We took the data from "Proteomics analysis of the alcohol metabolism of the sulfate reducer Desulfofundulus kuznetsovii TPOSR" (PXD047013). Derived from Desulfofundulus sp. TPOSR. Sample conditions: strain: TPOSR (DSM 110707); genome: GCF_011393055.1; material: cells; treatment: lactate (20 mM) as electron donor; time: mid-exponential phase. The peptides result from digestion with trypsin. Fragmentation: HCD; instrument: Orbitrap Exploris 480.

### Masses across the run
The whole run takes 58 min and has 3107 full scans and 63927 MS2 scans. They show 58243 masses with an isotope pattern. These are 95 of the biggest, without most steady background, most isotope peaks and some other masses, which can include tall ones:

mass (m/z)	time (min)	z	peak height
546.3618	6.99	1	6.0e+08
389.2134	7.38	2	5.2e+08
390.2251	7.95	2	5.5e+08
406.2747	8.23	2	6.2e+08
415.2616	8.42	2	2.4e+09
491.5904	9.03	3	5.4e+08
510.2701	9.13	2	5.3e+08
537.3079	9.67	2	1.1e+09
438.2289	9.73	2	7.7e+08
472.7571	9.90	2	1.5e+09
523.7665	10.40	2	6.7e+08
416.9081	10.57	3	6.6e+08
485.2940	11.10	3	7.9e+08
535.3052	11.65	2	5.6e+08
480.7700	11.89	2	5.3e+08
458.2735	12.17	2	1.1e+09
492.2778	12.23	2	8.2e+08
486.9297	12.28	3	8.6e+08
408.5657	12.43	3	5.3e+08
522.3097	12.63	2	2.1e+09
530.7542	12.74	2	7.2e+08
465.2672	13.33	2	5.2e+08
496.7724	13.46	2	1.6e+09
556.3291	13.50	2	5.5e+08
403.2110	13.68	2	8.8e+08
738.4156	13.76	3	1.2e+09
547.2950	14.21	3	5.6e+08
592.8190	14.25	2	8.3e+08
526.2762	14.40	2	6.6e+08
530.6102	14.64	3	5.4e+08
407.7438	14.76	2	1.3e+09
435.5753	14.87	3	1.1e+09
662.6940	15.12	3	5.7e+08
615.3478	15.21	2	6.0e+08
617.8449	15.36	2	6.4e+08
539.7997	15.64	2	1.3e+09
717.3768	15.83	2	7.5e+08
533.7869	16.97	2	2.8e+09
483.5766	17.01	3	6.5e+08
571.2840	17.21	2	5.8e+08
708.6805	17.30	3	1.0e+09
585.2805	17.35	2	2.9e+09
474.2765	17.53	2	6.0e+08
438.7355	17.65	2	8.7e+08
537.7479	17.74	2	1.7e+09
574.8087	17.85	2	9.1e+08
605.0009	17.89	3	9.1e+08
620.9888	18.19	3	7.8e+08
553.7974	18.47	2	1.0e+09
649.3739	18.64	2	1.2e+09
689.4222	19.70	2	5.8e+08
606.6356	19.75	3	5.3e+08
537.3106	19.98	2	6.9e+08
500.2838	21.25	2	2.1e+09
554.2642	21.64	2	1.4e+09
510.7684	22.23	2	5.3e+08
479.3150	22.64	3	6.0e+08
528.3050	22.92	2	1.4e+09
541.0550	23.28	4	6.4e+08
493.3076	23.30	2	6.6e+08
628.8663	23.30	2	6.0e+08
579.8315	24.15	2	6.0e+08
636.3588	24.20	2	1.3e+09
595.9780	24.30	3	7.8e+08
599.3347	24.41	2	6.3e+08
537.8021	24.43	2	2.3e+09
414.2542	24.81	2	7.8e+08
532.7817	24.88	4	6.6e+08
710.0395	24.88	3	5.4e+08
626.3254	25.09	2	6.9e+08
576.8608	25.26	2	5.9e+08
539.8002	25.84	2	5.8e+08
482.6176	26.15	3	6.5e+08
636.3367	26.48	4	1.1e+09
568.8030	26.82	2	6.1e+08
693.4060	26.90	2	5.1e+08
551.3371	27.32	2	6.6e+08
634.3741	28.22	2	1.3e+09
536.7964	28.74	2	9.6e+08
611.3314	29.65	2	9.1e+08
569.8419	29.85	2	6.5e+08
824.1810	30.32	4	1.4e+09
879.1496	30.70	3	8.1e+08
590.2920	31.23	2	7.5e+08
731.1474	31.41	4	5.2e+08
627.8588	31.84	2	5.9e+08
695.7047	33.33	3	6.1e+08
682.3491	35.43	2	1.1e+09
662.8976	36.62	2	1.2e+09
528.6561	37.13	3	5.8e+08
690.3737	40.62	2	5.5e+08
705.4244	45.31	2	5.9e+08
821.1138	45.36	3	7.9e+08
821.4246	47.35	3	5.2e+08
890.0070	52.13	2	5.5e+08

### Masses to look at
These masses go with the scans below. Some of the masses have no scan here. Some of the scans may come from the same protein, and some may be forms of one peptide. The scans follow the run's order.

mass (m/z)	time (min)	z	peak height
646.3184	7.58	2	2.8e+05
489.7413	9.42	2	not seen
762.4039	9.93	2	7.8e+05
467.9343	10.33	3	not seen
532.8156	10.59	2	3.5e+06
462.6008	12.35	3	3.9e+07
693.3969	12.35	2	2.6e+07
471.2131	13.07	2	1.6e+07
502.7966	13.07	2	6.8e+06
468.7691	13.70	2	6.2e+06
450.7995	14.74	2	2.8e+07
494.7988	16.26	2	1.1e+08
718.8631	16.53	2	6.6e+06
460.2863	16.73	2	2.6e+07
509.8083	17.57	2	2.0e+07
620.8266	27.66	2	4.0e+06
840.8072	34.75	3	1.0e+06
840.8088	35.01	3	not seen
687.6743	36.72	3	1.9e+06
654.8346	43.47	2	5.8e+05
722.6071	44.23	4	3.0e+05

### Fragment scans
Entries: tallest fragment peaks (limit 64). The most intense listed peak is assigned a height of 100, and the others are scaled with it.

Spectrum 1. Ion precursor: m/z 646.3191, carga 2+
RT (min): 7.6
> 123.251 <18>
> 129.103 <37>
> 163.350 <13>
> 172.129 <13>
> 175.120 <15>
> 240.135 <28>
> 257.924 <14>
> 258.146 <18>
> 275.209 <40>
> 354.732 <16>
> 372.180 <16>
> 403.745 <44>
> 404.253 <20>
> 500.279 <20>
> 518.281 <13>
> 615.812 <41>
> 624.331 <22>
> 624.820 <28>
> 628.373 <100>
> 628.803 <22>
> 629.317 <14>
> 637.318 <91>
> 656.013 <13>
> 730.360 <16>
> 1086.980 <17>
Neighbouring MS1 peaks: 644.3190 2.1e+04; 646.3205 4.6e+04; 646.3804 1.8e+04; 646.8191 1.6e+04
Rank 1: no confident match

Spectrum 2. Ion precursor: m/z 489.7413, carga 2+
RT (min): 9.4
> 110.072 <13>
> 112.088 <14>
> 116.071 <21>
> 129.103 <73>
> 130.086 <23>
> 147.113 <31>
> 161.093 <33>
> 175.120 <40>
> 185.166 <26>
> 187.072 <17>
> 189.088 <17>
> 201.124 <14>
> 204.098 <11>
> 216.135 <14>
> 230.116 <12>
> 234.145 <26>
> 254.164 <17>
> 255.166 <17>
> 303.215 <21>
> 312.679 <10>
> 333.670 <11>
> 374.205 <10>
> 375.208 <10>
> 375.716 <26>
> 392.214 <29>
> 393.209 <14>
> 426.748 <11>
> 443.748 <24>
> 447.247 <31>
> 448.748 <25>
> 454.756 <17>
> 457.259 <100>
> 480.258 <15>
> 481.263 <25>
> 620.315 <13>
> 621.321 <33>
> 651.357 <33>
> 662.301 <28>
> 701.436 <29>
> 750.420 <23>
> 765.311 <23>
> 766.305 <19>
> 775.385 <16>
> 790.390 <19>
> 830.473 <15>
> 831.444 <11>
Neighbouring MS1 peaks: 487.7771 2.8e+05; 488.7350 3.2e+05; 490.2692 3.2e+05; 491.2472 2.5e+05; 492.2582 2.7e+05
Rank 1: not identified

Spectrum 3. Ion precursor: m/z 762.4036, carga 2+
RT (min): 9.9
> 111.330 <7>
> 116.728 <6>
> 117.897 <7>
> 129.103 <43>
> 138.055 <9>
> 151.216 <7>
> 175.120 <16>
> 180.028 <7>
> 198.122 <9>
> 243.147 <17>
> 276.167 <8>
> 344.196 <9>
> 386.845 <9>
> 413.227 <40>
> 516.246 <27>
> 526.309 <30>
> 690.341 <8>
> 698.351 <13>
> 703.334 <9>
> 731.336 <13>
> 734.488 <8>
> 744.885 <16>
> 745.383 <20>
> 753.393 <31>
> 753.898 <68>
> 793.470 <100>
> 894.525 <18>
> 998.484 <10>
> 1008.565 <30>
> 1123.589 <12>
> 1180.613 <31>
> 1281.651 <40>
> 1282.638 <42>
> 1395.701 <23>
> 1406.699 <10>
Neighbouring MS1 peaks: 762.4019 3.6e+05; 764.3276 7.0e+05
Rank 1: KNTGDNTPAVIHTR - firm
Peak labels: 793.470 y_7, 753.898 precursor-NH3++, 1281.651 y_12, 413.227 y_3, 753.393 precursor-H2O++, 1180.613 y_11, 1008.565 y_9, 526.309 y_4, 516.246 b_5, 1395.701 y_13, 894.525 y_8, 243.147 b_2, 175.120 y_1, 698.351 y_13++, 731.336 b_7, 1123.589 y_10, 998.484 b_10, 344.196 b_3, 276.167 y_2

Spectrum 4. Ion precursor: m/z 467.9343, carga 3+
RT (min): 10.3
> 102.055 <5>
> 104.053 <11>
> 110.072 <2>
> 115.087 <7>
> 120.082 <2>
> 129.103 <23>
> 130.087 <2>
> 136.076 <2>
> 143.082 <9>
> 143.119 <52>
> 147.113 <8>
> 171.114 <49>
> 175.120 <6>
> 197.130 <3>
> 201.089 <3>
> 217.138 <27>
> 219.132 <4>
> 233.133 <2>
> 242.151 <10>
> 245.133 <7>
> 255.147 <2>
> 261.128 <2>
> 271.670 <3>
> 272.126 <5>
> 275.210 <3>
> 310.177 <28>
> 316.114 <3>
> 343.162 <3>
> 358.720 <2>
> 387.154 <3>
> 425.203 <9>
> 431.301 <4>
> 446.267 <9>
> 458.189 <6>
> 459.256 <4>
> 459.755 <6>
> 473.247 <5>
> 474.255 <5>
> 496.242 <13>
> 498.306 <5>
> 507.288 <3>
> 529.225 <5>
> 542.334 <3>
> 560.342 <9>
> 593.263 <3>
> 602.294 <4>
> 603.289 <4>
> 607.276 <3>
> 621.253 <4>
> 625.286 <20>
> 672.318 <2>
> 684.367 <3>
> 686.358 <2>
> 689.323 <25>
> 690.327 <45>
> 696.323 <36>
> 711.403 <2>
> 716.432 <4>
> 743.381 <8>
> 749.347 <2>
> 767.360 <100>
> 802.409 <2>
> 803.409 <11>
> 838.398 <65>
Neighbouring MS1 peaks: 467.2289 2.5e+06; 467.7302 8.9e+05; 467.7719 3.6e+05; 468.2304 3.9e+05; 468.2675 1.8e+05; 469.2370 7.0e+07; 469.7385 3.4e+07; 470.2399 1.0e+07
Rank 1: M(ox)LKPAEGVEGVKK - good
Peak labels: 129.103 y_1-H2O, 104.053 imm M, 560.342 y_5, 743.381 b_7, 147.113 y_1, 102.055 imm E, 431.301 y_4, 716.432 y_7, 197.130 b_2-CH4SO, 507.288 y_10++, 271.670 y_5-H2O++, 275.210 y_2, 542.334 y_5-H2O, 130.087 y_1-NH3, 686.358 b_6, 233.133 a_2, 358.720 y_7++, 261.128 b_2

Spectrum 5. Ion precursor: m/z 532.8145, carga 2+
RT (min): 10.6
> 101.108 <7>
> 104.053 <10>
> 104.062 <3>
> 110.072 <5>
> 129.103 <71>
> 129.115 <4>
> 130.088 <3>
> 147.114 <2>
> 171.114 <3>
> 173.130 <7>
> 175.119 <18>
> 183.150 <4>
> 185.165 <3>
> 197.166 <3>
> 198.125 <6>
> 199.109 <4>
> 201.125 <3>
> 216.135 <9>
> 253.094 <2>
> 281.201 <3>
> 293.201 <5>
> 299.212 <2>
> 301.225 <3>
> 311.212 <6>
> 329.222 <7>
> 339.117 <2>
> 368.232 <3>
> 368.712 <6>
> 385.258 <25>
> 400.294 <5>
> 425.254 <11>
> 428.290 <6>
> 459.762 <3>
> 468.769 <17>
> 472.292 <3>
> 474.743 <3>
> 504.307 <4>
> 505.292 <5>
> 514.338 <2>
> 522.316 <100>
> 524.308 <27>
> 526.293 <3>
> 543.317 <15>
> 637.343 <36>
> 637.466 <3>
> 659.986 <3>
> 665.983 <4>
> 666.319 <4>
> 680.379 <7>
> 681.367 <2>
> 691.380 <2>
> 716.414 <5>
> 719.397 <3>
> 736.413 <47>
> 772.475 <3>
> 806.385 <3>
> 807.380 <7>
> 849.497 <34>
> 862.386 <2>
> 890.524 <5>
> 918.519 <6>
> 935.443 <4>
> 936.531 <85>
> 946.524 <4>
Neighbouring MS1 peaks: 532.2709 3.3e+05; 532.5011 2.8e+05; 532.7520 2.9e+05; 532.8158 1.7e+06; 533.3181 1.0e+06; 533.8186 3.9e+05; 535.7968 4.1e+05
Rank 1: KSIVDHPLR - firm
Peak labels: 522.316 y_4, 936.531 y_8, 736.413 y_6, 637.343 y_5, 849.497 y_7, 524.308 precursor-NH3++, 385.258 y_3, 175.119 y_1, 468.769 y_8++, 543.317 b_5, 425.254 y_7++, 216.135 b_2, 101.108 a_1, 329.222 b_3, 173.130 internal-SI-CO, 680.379 b_6, 428.290 b_4, 368.712 y_6++, 198.125 b_2-H2O, 918.519 y_8-H2O, 311.212 b_3-H2O, 400.294 a_4, 890.524 b_8, 505.292 y_4-NH3, 110.072 imm H, 199.109 b_2-NH3, 129.115 imm R, 504.307 y_4-H2O, 201.125 internal-SI, 459.762 y_8-H2O++, 526.293 b_5-NH3, 301.225 a_3, 368.232 y_3-NH3, 719.397 y_6-NH3, 253.094 internal-DH

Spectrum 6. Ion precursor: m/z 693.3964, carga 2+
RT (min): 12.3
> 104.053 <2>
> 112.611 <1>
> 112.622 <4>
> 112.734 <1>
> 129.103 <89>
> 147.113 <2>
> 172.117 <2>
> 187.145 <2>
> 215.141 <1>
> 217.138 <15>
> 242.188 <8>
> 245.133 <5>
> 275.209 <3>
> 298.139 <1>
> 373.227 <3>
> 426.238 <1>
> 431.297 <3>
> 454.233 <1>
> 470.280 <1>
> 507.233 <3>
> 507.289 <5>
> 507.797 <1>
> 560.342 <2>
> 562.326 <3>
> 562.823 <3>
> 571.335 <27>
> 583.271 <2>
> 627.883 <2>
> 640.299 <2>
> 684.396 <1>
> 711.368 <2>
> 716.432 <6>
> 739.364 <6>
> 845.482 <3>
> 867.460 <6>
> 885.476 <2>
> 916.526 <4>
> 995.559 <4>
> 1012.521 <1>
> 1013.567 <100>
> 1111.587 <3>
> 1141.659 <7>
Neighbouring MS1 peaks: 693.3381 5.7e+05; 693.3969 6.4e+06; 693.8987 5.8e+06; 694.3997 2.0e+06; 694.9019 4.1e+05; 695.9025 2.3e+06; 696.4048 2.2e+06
Relative to scan 4, this peptide measures about 16.00 Da lighter. Shared peaks include that scan's y_1, y_2, y_4, y_5, y_7 and y_10++. Shifted by that mass: scan 4's b_2 to 245.133.
Rank 1: MLKPAEGVEGVKK - firm
Peak labels: 1013.567 y_10, 129.103 y_1-H2O, 571.335 y_11++, 217.138 a_2, 242.188 internal-LK, 1141.659 y_11, 716.432 y_7, 507.289 y_10++, 245.133 b_2, 995.559 y_10-H2O, 916.526 y_9, 1111.587 b_11, 431.297 y_4, 275.209 y_2, 845.482 y_8, 373.227 b_3, 562.823 y_11-NH3++, 562.326 y_11-H2O++, 147.113 y_1, 560.342 y_5, 583.271 internal-PAEGVE, 627.883 y_12++, 104.053 imm M, 454.233 internal-PAEGV, 684.396 precursor-H2O++, 426.238 internal-KPAE, 470.280 b_4, 1012.521 b_10, 298.139 internal-PAE

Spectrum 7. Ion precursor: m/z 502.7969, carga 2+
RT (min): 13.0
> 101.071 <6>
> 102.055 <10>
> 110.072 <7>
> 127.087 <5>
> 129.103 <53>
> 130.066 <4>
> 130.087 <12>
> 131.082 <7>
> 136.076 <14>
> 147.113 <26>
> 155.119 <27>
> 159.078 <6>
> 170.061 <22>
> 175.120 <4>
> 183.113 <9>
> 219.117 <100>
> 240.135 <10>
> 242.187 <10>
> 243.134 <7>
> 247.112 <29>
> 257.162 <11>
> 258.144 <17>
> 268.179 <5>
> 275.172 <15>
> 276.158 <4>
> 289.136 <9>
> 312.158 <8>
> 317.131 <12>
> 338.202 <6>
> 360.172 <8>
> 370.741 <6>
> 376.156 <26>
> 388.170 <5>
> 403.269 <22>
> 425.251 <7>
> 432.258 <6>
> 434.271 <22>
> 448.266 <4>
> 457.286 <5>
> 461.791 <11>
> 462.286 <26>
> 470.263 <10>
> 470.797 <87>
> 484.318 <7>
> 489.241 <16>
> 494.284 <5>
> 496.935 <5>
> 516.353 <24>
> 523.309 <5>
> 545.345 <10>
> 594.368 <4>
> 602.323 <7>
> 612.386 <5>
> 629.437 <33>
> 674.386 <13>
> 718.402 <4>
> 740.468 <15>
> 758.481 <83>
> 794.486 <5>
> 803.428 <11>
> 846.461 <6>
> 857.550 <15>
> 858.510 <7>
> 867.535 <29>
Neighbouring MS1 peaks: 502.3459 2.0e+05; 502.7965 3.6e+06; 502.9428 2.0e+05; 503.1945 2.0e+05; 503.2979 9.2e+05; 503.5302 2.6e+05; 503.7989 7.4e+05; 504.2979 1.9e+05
Rank 1: M(ox)VELLKQK - firm
Peak labels: 219.117 a_2, 470.797 precursor-CH4SO++, 758.481 y_6, 129.103 y_1-H2O, 629.437 y_5, 247.112 b_2, 376.156 b_3, 147.113 y_1, 516.353 y_4, 403.269 y_3, 258.144 y_2-NH3, 489.241 b_4, 857.550 y_7, 275.172 y_2, 740.468 y_6-H2O, 130.087 y_1-NH3, 257.162 y_2-H2O, 102.055 imm E, 242.187 internal-LK, 183.113 b_2-CH4SO, 312.158 b_3-CH4SO, 484.318 internal-ELLK, 243.134 internal-EL, 602.323 b_5, 101.071 imm Q, 370.741 y_6-H2O++, 494.284 precursor-NH3++, 794.486 b_7-CH4SO

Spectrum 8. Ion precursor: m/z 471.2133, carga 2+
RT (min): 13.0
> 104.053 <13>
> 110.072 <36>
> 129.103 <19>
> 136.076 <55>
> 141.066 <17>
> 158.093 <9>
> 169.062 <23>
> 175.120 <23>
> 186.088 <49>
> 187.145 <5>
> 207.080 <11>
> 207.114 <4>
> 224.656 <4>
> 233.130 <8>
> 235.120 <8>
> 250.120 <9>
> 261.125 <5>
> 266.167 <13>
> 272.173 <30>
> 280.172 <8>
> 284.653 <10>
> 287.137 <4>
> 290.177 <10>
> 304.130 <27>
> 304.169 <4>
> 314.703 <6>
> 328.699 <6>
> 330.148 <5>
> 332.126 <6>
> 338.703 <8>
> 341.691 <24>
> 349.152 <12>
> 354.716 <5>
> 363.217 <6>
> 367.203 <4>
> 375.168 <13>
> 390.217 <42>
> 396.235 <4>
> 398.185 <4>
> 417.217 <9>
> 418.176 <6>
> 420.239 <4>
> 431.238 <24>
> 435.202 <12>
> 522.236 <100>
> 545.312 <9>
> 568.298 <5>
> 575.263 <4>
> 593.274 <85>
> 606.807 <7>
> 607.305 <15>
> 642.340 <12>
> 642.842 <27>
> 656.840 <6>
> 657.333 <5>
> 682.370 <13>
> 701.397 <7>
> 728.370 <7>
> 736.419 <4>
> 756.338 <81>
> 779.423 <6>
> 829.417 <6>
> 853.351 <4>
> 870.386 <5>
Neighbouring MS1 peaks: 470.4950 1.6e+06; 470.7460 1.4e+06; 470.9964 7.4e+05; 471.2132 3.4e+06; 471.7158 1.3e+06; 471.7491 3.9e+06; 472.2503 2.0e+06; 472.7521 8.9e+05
Rank 1: ANYASMER - firm
Peak labels: 522.236 y_4, 593.274 y_5, 756.338 y_6, 136.076 imm Y, 186.088 b_2, 175.120 y_1, 169.062 b_2-NH3, 104.053 imm M, 349.152 b_3, 435.202 y_3, 158.093 a_2, 332.126 b_3-NH3, 418.176 y_3-NH3, 870.386 y_7, 575.263 y_5-H2O, 853.351 y_7-NH3, 287.137 y_2-NH3

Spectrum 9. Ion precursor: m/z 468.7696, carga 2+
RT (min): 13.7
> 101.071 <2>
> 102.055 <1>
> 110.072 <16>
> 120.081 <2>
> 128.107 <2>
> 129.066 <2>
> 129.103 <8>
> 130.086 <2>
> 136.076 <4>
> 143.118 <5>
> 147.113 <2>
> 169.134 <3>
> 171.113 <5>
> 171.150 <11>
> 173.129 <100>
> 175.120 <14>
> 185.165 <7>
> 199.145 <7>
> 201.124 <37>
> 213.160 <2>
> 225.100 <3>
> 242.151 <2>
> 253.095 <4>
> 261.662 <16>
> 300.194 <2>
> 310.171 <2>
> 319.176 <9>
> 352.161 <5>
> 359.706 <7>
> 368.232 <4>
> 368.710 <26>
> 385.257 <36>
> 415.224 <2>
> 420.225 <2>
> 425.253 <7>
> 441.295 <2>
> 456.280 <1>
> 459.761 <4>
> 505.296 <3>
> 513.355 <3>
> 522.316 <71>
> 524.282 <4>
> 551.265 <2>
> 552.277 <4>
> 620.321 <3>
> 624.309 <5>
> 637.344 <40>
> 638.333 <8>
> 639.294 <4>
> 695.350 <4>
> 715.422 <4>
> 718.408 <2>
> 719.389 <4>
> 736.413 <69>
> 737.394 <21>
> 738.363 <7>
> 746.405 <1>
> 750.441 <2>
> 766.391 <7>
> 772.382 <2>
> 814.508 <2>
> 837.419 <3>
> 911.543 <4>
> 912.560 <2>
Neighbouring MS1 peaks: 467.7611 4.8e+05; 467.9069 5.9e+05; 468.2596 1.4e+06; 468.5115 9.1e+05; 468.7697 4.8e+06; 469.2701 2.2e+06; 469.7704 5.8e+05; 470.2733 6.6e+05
Relative to scan 5, this peptide measures about 128.09 Da lighter. Recurring here: scan 5's y_1, y_3, y_4, y_5, y_6, y_6++ and y_7++. Moved by the same mass: that scan's b_4 to 300.194 (b_3 here), b_5 to 415.224 (b_4 here), b_6 to 552.277 (b_5 here).
Rank 1: SIVDHPLR - firm
Peak labels: 173.129 a_2, 522.316 y_4, 736.413 y_6, 637.344 y_5, 201.124 b_2, 385.257 y_3, 368.710 y_6++, 110.072 imm H, 261.662 y_4++, 175.120 y_1, 319.176 y_5++, 425.253 y_7++, 185.165 internal-IV-CO, 359.706 y_6-H2O++, 352.161 internal-VDH, 524.282 a_5, 719.389 y_6-NH3, 368.232 y_3-NH3, 459.761 precursor-H2O++, 253.095 internal-DH, 552.277 b_5, 225.100 internal-DH-CO, 505.296 y_4-NH3, 620.321 y_5-NH3, 300.194 b_3, 415.224 b_4, 718.408 y_6-H2O, 310.171 y_5-H2O++, 213.160 internal-IV

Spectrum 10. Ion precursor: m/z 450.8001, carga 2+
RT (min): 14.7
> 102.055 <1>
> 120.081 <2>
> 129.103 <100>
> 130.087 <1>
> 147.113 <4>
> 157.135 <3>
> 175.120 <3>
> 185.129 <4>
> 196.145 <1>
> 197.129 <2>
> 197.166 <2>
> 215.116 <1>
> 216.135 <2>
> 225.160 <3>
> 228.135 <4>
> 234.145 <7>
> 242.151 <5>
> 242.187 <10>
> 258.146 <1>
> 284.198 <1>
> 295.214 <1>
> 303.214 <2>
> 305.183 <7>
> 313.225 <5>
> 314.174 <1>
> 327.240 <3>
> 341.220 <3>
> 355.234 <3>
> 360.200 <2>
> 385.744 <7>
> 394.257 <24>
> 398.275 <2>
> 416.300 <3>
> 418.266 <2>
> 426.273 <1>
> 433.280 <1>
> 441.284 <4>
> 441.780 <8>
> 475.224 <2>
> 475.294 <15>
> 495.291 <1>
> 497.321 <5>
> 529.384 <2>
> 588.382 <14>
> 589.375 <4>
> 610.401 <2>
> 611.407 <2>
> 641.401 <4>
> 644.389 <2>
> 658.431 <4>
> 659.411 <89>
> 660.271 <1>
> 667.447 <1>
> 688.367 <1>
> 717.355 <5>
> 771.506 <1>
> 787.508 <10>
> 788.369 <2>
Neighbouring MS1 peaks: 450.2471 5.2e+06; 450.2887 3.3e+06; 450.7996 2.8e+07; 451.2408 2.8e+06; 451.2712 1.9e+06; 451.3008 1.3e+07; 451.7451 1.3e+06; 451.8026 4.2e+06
Rank 1: LKALGLASK - firm
Peak labels: 129.103 y_1-H2O, 659.411 y_7, 394.257 y_8++, 475.294 y_5, 787.508 y_8, 242.187 b_2, 234.145 y_2, 305.183 y_3, 385.744 y_8-NH3++, 313.225 b_3, 242.151 internal-ALG, 147.113 y_1, 641.401 y_7-H2O, 185.129 internal-AL, 157.135 internal-AL-CO, 225.160 b_2-NH3, 355.234 internal-ALGL, 418.266 y_4, 216.135 y_2-H2O, 130.087 y_1-NH3, 295.214 b_3-H2O, 284.198 internal-LGL, 667.447 b_7

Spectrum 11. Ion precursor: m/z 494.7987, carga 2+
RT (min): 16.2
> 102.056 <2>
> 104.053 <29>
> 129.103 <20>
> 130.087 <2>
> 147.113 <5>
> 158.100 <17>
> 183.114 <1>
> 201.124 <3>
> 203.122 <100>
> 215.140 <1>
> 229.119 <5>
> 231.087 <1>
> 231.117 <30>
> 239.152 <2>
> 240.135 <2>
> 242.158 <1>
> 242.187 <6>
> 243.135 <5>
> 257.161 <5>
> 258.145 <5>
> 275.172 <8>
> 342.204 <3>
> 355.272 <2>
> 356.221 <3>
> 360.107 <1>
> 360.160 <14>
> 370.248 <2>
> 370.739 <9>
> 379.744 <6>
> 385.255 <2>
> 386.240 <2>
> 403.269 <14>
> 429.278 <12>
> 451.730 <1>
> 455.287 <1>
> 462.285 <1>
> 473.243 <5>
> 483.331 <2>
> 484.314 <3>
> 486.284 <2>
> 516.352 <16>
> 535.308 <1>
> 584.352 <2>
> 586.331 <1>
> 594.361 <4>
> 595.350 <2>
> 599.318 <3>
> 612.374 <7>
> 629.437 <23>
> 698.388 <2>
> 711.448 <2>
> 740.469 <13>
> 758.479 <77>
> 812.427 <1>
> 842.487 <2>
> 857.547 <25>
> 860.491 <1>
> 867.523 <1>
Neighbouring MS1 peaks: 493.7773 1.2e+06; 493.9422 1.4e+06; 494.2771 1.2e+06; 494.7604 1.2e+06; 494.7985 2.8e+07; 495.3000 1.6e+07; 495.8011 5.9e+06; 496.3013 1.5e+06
Against scan 7, the neutral mass is about 16.00 Da lighter. Shared peaks include scan 7's y_1, y_2, y_3, y_4, y_5, y_6 and y_7. Shifted by that mass: scan 7's b_2 to 231.117, b_3 to 360.160, b_4 to 473.243, b_5 to 586.331.
Rank 1: MVELLKQK - firm
Peak labels: 203.122 a_2, 758.479 y_6, 231.117 b_2, 104.053 imm M, 857.547 y_7, 629.437 y_5, 129.103 y_1-H2O, 516.352 y_4, 403.269 y_3, 360.160 b_3, 740.469 y_6-H2O, 429.278 y_7++, 370.739 y_6-H2O++, 275.172 y_2, 379.744 y_6++, 242.187 internal-LK, 257.161 y_2-H2O, 147.113 y_1, 258.145 y_2-NH3, 243.135 internal-EL, 229.119 internal-VE, 473.243 b_4, 356.221 internal-ELL, 201.124 internal-VE-CO, 484.314 internal-ELLK, 342.204 internal-VEL, 483.331 internal-LLKQ, 486.284 precursor-NH3++, 130.087 y_1-NH3, 385.255 y_3-H2O, 370.248 internal-LKQ, 842.487 b_7, 355.272 internal-LLK, 102.056 imm E, 386.240 y_3-NH3, 586.331 b_5, 455.287 internal-VELL, 215.140 internal-EL-CO

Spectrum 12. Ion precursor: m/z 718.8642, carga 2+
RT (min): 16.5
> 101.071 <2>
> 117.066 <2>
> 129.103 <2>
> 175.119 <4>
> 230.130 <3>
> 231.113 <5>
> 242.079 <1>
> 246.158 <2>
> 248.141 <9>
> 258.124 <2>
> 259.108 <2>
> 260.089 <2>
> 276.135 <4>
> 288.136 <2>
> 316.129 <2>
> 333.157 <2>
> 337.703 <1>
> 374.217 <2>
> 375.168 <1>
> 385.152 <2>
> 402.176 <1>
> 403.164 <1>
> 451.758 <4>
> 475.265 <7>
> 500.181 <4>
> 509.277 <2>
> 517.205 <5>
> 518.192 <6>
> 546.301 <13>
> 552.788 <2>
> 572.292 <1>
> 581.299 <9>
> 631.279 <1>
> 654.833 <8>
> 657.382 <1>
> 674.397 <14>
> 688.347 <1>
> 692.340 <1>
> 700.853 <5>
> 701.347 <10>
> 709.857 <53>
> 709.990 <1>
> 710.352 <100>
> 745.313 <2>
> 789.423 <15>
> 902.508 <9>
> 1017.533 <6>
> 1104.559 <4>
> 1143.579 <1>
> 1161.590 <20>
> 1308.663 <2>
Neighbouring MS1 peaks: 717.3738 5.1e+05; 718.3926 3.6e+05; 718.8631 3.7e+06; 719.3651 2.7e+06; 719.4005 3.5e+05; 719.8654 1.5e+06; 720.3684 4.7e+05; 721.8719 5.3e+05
Rank 1: QFGSDLDKATQAR - firm
Peak labels: 710.352 precursor-NH3++, 709.857 precursor-H2O++, 1161.590 y_11, 789.423 y_7, 674.397 y_6, 546.301 y_5, 581.299 y_11++, 902.508 y_8, 248.141 a_2, 654.833 y_12++, 475.265 y_4, 1017.533 y_9, 518.192 b_5-NH3, 517.205 b_5-H2O, 451.758 y_8++, 276.135 b_2, 1104.559 y_10, 175.119 y_1, 374.217 y_3, 259.108 b_2-NH3, 316.129 b_3-NH3, 745.313 b_7-H2O, 258.124 b_2-H2O, 101.071 a_1, 509.277 y_9++, 1308.663 y_12, 552.788 y_10++, 246.158 y_2, 333.157 b_3, 260.089 internal-GSD, 403.164 b_4-NH3, 242.079 internal-GSD-H2O, 631.279 b_6-NH3, 402.176 b_4-H2O, 572.292 y_11-H2O++, 337.703 y_6++, 1143.579 y_11-H2O

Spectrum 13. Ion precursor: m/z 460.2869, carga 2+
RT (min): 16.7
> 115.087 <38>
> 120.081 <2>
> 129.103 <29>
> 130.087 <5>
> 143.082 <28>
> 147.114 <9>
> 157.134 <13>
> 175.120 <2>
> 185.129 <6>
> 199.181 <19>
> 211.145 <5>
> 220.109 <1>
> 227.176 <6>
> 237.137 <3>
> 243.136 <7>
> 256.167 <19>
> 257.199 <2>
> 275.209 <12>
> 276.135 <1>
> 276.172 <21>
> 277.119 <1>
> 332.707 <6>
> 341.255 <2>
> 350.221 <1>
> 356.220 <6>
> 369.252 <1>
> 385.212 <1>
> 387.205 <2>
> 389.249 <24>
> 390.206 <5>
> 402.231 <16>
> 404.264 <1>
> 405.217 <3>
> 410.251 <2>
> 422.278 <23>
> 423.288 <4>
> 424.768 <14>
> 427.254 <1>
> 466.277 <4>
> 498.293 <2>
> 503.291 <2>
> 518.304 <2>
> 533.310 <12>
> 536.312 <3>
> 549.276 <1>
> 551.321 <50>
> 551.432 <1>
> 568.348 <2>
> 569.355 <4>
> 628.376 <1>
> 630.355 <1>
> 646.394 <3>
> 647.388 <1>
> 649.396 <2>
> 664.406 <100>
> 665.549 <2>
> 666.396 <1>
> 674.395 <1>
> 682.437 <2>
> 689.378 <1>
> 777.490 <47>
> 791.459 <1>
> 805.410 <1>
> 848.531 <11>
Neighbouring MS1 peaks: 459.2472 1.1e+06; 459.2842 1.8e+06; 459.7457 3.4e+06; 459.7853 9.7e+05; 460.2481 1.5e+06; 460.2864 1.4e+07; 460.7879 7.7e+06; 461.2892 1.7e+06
Rank 1: AAIIEFKK - firm
Peak labels: 664.406 y_5, 551.321 y_4, 777.490 y_6, 115.087 a_2, 129.103 y_1-H2O, 143.082 b_2, 389.249 y_6++, 422.278 y_3, 276.172 internal-FK, 256.167 b_3, 199.181 internal-II-CO, 424.768 y_7++, 157.134 internal-AI-CO, 275.209 y_2, 533.310 y_4-H2O, 848.531 y_7, 147.114 y_1, 243.136 internal-IE, 185.129 internal-AI, 227.176 internal-II, 356.220 internal-IIE, 332.707 y_5++, 130.087 y_1-NH3, 390.206 internal-IEF, 405.217 internal-EFK, 646.394 y_5-H2O, 257.199 y_2-H2O, 503.291 internal-IIEF, 518.304 internal-IEFK, 120.081 imm F, 387.205 internal-EFK-H2O, 498.293 b_5, 341.255 a_4, 427.254 internal-AIIE, 277.119 internal-EF, 369.252 b_4

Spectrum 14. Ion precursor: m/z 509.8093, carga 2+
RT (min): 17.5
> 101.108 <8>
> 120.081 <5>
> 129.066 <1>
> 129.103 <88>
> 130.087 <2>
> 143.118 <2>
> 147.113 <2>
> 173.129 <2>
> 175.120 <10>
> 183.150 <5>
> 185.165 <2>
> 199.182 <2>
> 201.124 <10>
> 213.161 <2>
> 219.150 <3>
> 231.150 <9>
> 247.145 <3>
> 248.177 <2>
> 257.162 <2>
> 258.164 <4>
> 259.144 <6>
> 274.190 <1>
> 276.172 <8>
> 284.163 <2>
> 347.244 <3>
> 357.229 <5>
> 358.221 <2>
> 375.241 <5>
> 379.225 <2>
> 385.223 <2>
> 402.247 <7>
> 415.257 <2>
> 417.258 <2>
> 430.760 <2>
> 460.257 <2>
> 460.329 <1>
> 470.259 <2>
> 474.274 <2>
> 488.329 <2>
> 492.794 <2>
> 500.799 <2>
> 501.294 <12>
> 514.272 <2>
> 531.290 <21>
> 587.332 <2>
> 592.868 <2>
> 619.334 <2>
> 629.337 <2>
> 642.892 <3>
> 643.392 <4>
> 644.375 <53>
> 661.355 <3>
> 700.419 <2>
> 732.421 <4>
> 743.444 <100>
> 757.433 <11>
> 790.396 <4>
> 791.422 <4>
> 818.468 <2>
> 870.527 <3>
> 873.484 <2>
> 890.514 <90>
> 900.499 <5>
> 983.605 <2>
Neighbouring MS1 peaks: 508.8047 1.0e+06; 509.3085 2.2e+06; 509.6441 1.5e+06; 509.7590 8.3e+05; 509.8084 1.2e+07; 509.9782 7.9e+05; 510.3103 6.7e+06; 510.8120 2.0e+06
Rank 1: KFVIEQVR - firm
Peak labels: 743.444 y_6, 890.514 y_7, 644.375 y_5, 531.290 y_4, 501.294 precursor-NH3++, 175.120 y_1, 101.108 a_1, 276.172 b_2, 402.247 y_3, 259.144 b_2-NH3, 375.241 b_3, 357.229 b_3-H2O, 120.081 imm F, 258.164 b_2-H2O, 219.150 internal-FV-CO, 247.145 internal-FV, 347.244 a_3, 500.799 precursor-H2O++, 185.165 internal-VI-CO, 385.223 y_3-NH3, 213.161 internal-VI, 488.329 b_4, 257.162 y_2-NH3, 873.484 y_7-NH3, 248.177 a_2, 274.190 y_2, 460.329 a_4

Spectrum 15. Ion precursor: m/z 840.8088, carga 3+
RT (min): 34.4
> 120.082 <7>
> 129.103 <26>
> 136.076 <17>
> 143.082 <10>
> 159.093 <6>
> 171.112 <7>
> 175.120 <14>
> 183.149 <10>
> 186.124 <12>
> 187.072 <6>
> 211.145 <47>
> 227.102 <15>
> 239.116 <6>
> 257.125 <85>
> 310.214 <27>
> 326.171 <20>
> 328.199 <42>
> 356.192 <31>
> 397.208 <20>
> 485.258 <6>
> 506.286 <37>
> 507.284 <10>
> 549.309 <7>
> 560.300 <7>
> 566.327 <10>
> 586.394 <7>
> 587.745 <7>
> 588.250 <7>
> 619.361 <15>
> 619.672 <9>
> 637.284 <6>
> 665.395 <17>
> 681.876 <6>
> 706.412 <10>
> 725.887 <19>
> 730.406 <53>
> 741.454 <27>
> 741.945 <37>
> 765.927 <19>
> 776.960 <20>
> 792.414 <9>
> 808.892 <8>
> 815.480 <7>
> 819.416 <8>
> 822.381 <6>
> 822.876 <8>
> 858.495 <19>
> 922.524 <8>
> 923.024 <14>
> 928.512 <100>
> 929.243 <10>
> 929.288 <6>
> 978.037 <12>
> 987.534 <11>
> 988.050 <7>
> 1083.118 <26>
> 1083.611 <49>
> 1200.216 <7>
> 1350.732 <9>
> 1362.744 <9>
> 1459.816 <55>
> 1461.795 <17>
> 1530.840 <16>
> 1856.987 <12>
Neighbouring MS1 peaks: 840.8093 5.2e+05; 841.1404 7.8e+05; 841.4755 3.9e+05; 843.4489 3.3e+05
Rank 1: AANVPLVPEVAPPEEIFKLPPHR - firm
Peak labels: 928.512 y_16++, 257.125 b_3, 1459.816 y_12, 730.406 y_12++, 1083.611 y_19++ iso1, 211.145 internal-PL, 328.199 a_4, 506.286 y_4, 356.192 b_4, 310.214 internal-VPL, 1083.118 y_19++, 326.171 internal-VPE, 397.208 internal-PEVA, 765.927 y_13++, 665.395 b_7, 1530.840 y_13, 227.102 internal-PE, 619.361 y_5, 175.120 y_1, 978.037 y_17++, 143.082 b_2, 566.327 b_6, 183.149 internal-PL-CO, 1362.744 y_11, 549.309 b_6-NH3, 171.112 internal-VA, 120.082 imm F, 239.116 b_3-H2O, 681.876 y_11++

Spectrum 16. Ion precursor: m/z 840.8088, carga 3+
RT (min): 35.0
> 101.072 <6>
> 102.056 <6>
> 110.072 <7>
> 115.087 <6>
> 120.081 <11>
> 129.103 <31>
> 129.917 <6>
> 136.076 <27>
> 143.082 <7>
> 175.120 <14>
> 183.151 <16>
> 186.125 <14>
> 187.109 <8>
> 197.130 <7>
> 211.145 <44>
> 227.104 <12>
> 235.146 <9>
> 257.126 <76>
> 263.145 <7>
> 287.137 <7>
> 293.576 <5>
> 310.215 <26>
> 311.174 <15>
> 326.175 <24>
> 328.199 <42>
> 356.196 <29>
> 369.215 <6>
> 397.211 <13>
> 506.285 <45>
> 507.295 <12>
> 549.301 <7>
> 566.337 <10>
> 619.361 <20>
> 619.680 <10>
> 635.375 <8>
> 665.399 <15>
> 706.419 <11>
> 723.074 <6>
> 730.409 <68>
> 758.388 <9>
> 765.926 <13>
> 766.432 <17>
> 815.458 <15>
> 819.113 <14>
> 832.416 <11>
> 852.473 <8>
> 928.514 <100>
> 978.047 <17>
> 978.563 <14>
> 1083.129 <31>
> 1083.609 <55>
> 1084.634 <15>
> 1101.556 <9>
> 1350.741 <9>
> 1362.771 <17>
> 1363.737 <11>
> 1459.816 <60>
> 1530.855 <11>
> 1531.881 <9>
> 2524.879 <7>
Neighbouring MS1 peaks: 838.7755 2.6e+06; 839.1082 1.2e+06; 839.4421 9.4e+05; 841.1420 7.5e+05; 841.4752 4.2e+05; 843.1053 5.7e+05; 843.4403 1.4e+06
The same precursor as scan 15. Shared peaks include scan 15's y_11, y_12, y_12++, y_13, y_13++, y_16++, y_17++ and y_19++.
Rank 1: AANVPLVPEVAPPEEIFKLPPHR - firm
Peak labels: 928.514 y_16++, 257.126 b_3, 730.409 y_12++, 1459.816 y_12, 506.285 y_4, 211.145 internal-PL, 328.199 a_4, 1083.129 y_19++, 356.196 b_4, 310.215 internal-VPL, 326.175 internal-VPE, 619.361 y_5, 1362.771 y_11, 766.432 y_13++ iso1, 978.047 y_17++, 183.151 internal-PL-CO, 665.399 b_7, 815.458 y_14++, 311.174 internal-NVP, 175.120 y_1, 765.926 y_13++, 397.211 internal-PEVA, 227.104 internal-PE, 1530.855 y_13, 120.081 imm F, 566.337 b_6, 635.375 internal-PLVPEV, 143.082 b_2, 110.072 imm H, 197.130 internal-VP, 549.301 b_6-NH3, 115.087 a_2, 102.056 imm E

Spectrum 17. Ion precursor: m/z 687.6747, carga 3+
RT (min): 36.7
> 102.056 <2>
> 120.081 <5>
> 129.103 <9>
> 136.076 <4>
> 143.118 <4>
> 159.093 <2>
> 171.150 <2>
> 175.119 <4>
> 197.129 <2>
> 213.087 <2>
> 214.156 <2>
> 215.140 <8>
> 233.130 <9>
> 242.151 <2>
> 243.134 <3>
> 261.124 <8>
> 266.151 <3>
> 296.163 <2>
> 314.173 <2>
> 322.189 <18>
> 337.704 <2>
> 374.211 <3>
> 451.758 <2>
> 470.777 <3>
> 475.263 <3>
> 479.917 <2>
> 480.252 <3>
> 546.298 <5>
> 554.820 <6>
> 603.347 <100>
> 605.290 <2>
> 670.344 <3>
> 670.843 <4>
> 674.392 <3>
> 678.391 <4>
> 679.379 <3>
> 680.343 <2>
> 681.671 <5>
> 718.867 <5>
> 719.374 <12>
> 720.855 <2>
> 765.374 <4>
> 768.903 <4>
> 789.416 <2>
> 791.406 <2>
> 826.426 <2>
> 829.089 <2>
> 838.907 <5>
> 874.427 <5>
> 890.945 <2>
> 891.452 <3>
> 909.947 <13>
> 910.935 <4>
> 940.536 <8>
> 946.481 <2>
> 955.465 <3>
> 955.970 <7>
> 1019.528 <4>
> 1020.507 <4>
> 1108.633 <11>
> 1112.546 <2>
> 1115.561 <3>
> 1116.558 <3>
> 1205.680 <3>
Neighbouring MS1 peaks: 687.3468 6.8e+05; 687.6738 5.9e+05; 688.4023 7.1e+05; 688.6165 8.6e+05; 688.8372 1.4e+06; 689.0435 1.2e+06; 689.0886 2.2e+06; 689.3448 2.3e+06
Against scan 12, this peptide measures about 624.29 Da heavier. Shared peaks include scan 12's y_1, y_3, y_4, y_5, y_6, y_6++, y_7 and y_8++.
Rank 1: ELAAFAQFGSDLDKATQAR, carrying a sodium ion in place of a proton (+21.982 Da) at an undetermined site - good
Peak labels: 909.947 y_17++, 215.140 a_2, 874.427 y_16++, 120.081 imm F, 838.907 y_15++, 546.298 y_5, 681.671 precursor-H2O+++, 765.374 y_14++, 175.119 y_1, 243.134 b_2, 674.392 y_6, 475.263 y_4, 374.211 y_3, 789.416 y_7, 720.855 y_13-H2O++, 102.056 a_1, 314.173 b_3, 451.758 y_8++, 337.704 y_6++, 296.163 b_3-H2O

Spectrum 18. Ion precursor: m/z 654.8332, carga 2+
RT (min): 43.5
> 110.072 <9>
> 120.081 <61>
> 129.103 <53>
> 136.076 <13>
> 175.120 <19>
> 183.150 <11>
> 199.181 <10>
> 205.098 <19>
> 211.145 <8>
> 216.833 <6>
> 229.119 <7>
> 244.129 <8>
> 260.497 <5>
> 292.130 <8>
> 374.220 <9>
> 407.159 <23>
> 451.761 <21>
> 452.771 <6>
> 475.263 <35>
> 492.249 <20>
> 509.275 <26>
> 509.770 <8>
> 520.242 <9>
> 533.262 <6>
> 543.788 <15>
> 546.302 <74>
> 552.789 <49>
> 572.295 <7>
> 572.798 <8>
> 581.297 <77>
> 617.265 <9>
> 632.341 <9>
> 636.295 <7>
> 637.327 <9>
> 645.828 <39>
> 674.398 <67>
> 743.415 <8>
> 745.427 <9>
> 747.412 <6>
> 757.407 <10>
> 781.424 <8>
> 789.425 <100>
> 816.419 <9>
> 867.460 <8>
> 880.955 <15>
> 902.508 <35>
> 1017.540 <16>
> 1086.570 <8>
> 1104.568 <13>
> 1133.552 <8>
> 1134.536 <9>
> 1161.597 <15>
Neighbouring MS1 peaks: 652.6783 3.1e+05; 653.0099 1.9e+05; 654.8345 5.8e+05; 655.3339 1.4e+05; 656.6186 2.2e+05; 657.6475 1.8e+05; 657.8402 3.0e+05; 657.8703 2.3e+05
Against scan 12, the neutral mass is about 128.06 Da lighter. The peaks in common include that scan's y_8, y_8++, y_9, y_9++, y_10, y_10++, y_11 and y_11++. Moved by the same mass: scan 12's b_3 to 205.098 (b_2 here).
Rank 1: FGSDLDKATQAR - firm
Peak labels: 789.425 y_7, 581.297 y_11++, 546.302 y_5, 674.398 y_6, 120.081 imm F, 552.789 y_10++, 645.828 precursor-H2O++, 475.263 y_4, 902.508 y_8, 509.275 y_9++, 407.159 b_4, 451.761 y_8++, 492.249 a_5, 205.098 b_2, 175.120 y_1, 1017.540 y_9, 1161.597 y_11, 543.788 y_10-H2O++, 1104.568 y_10, 520.242 b_5, 1134.536 b_11, 617.265 b_6-H2O, 374.220 y_3, 572.798 y_11-H2O++ iso1, 244.129 internal-DK, 292.130 b_3, 1086.570 y_10-H2O, 229.119 internal-DL, 572.295 y_11-H2O++

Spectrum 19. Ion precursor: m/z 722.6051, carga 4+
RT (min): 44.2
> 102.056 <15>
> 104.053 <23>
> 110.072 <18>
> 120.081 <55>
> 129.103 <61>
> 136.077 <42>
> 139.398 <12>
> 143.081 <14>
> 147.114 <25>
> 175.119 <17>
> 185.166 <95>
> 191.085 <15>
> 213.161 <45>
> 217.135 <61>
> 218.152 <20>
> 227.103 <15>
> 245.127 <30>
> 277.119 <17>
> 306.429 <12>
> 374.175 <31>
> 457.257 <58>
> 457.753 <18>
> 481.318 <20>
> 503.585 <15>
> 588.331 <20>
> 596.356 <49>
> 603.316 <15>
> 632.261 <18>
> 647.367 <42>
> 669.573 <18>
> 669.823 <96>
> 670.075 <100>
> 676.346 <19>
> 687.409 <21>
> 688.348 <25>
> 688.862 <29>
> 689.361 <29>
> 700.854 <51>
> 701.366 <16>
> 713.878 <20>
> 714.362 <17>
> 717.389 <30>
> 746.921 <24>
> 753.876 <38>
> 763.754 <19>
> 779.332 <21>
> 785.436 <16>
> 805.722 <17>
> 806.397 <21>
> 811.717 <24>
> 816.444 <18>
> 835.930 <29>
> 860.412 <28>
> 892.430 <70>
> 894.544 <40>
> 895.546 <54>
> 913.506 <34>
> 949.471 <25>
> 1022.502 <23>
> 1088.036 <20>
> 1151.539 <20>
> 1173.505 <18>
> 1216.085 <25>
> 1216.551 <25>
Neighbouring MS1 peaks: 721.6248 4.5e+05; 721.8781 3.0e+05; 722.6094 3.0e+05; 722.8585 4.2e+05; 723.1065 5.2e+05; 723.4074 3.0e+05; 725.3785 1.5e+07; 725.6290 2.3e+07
Rank 1: VLPFEEEFLNYMHTSHPEVGEAIAK - firm
Peak labels: 185.166 a_2, 892.430 y_16++, 129.103 y_1-H2O, 457.257 y_9++, 120.081 imm F, 213.161 b_2, 136.077 imm Y, 753.876 y_14++, 913.506 y_9, 374.175 internal-PFE, 688.348 y_13++, 147.114 y_1, 1216.085 y_21++, 104.053 imm M, 1022.502 y_18++, 779.332 internal-PFEEEF, 687.409 y_7, 588.331 y_6, 218.152 y_2, 1151.539 y_20++, 669.573 y_23++++, 632.261 internal-PFEEE, 110.072 imm H, 816.444 y_8, 102.056 imm E

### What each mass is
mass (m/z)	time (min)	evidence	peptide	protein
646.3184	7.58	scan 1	unknown	-
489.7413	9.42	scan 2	unknown	-
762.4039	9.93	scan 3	KNTGDNTPAVIHTR	Fumarate hydratase subunit alpha (A0A1M6BKT2)
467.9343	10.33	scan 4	M(ox)LKPAEGVEGVKK	Fumarate hydratase subunit alpha (A0A1M6BKT2)
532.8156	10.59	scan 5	KSIVDHPLR	Fumarate hydratase subunit alpha (A0A1M6BKT2)
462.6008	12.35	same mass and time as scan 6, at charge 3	MLKPAEGVEGVKK	Fumarate hydratase subunit alpha (A0A1M6BKT2)
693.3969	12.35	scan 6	MLKPAEGVEGVKK	Fumarate hydratase subunit alpha (A0A1M6BKT2)
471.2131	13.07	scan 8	ANYASMER	Putative pyruvate, phosphate dikinase regulatory protein (A0A1M6A5T5)
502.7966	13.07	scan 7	M(ox)VELLKQK	atpA
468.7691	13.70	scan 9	SIVDHPLR	Fumarate hydratase subunit alpha (A0A1M6BKT2)
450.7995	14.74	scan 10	LKALGLASK	Putative pyruvate, phosphate dikinase regulatory protein (A0A1M6A5T5)
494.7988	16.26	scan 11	MVELLKQK	atpA
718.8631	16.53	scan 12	QFGSDLDKATQAR	atpA
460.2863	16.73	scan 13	AAIIEFKK	atpA
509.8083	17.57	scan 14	KFVIEQVR	Fumarate hydratase subunit alpha (A0A1M6BKT2)
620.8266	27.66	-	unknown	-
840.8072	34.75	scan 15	AANVPLVPEVAPPEEIFKLPPHR	Putative pyruvate, phosphate dikinase regulatory protein (A0A1M6A5T5)
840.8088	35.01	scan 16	AANVPLVPEVAPPEEIFKLPPHR	Putative pyruvate, phosphate dikinase regulatory protein (A0A1M6A5T5)
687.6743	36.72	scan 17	ELAAFAQFGSDLDKATQAR and a sodium ion in place of a proton (+21.982 Da), position not fixed by the fragments	atpA
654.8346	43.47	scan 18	FGSDLDKATQAR	atpA
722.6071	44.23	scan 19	VLPFEEEFLNYMHTSHPEVGEAIAK	atpA

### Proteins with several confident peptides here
- Scans 3, 4, 5, 6, 9 and 14: 5 peptides of Fumarate hydratase subunit alpha (SAMN02745219_00424, A0A1M6BKT2, Desulfofundulus thermosubterraneus). These scans cover residues 108-116, 118-131 and 157-176 of its 280 residues.
- Scans 7, 11, 12, 13, 17, 18 and 19: 6 peptides of ATP synthase subunit alpha (atpA, A0A1M6HP06, Desulfofundulus thermosubterraneus). These scans cover residues 395-413, 420-427, 457-481 and 495-502 of its 509 residues.
- Scans 8, 10, 15 and 16: 3 peptides of Putative pyruvate, phosphate dikinase regulatory protein (SAMN02745219_00018, A0A1M6A5T5, Desulfofundulus thermosubterraneus). These scans cover residues 187-209 and 228-244 of its 290 residues.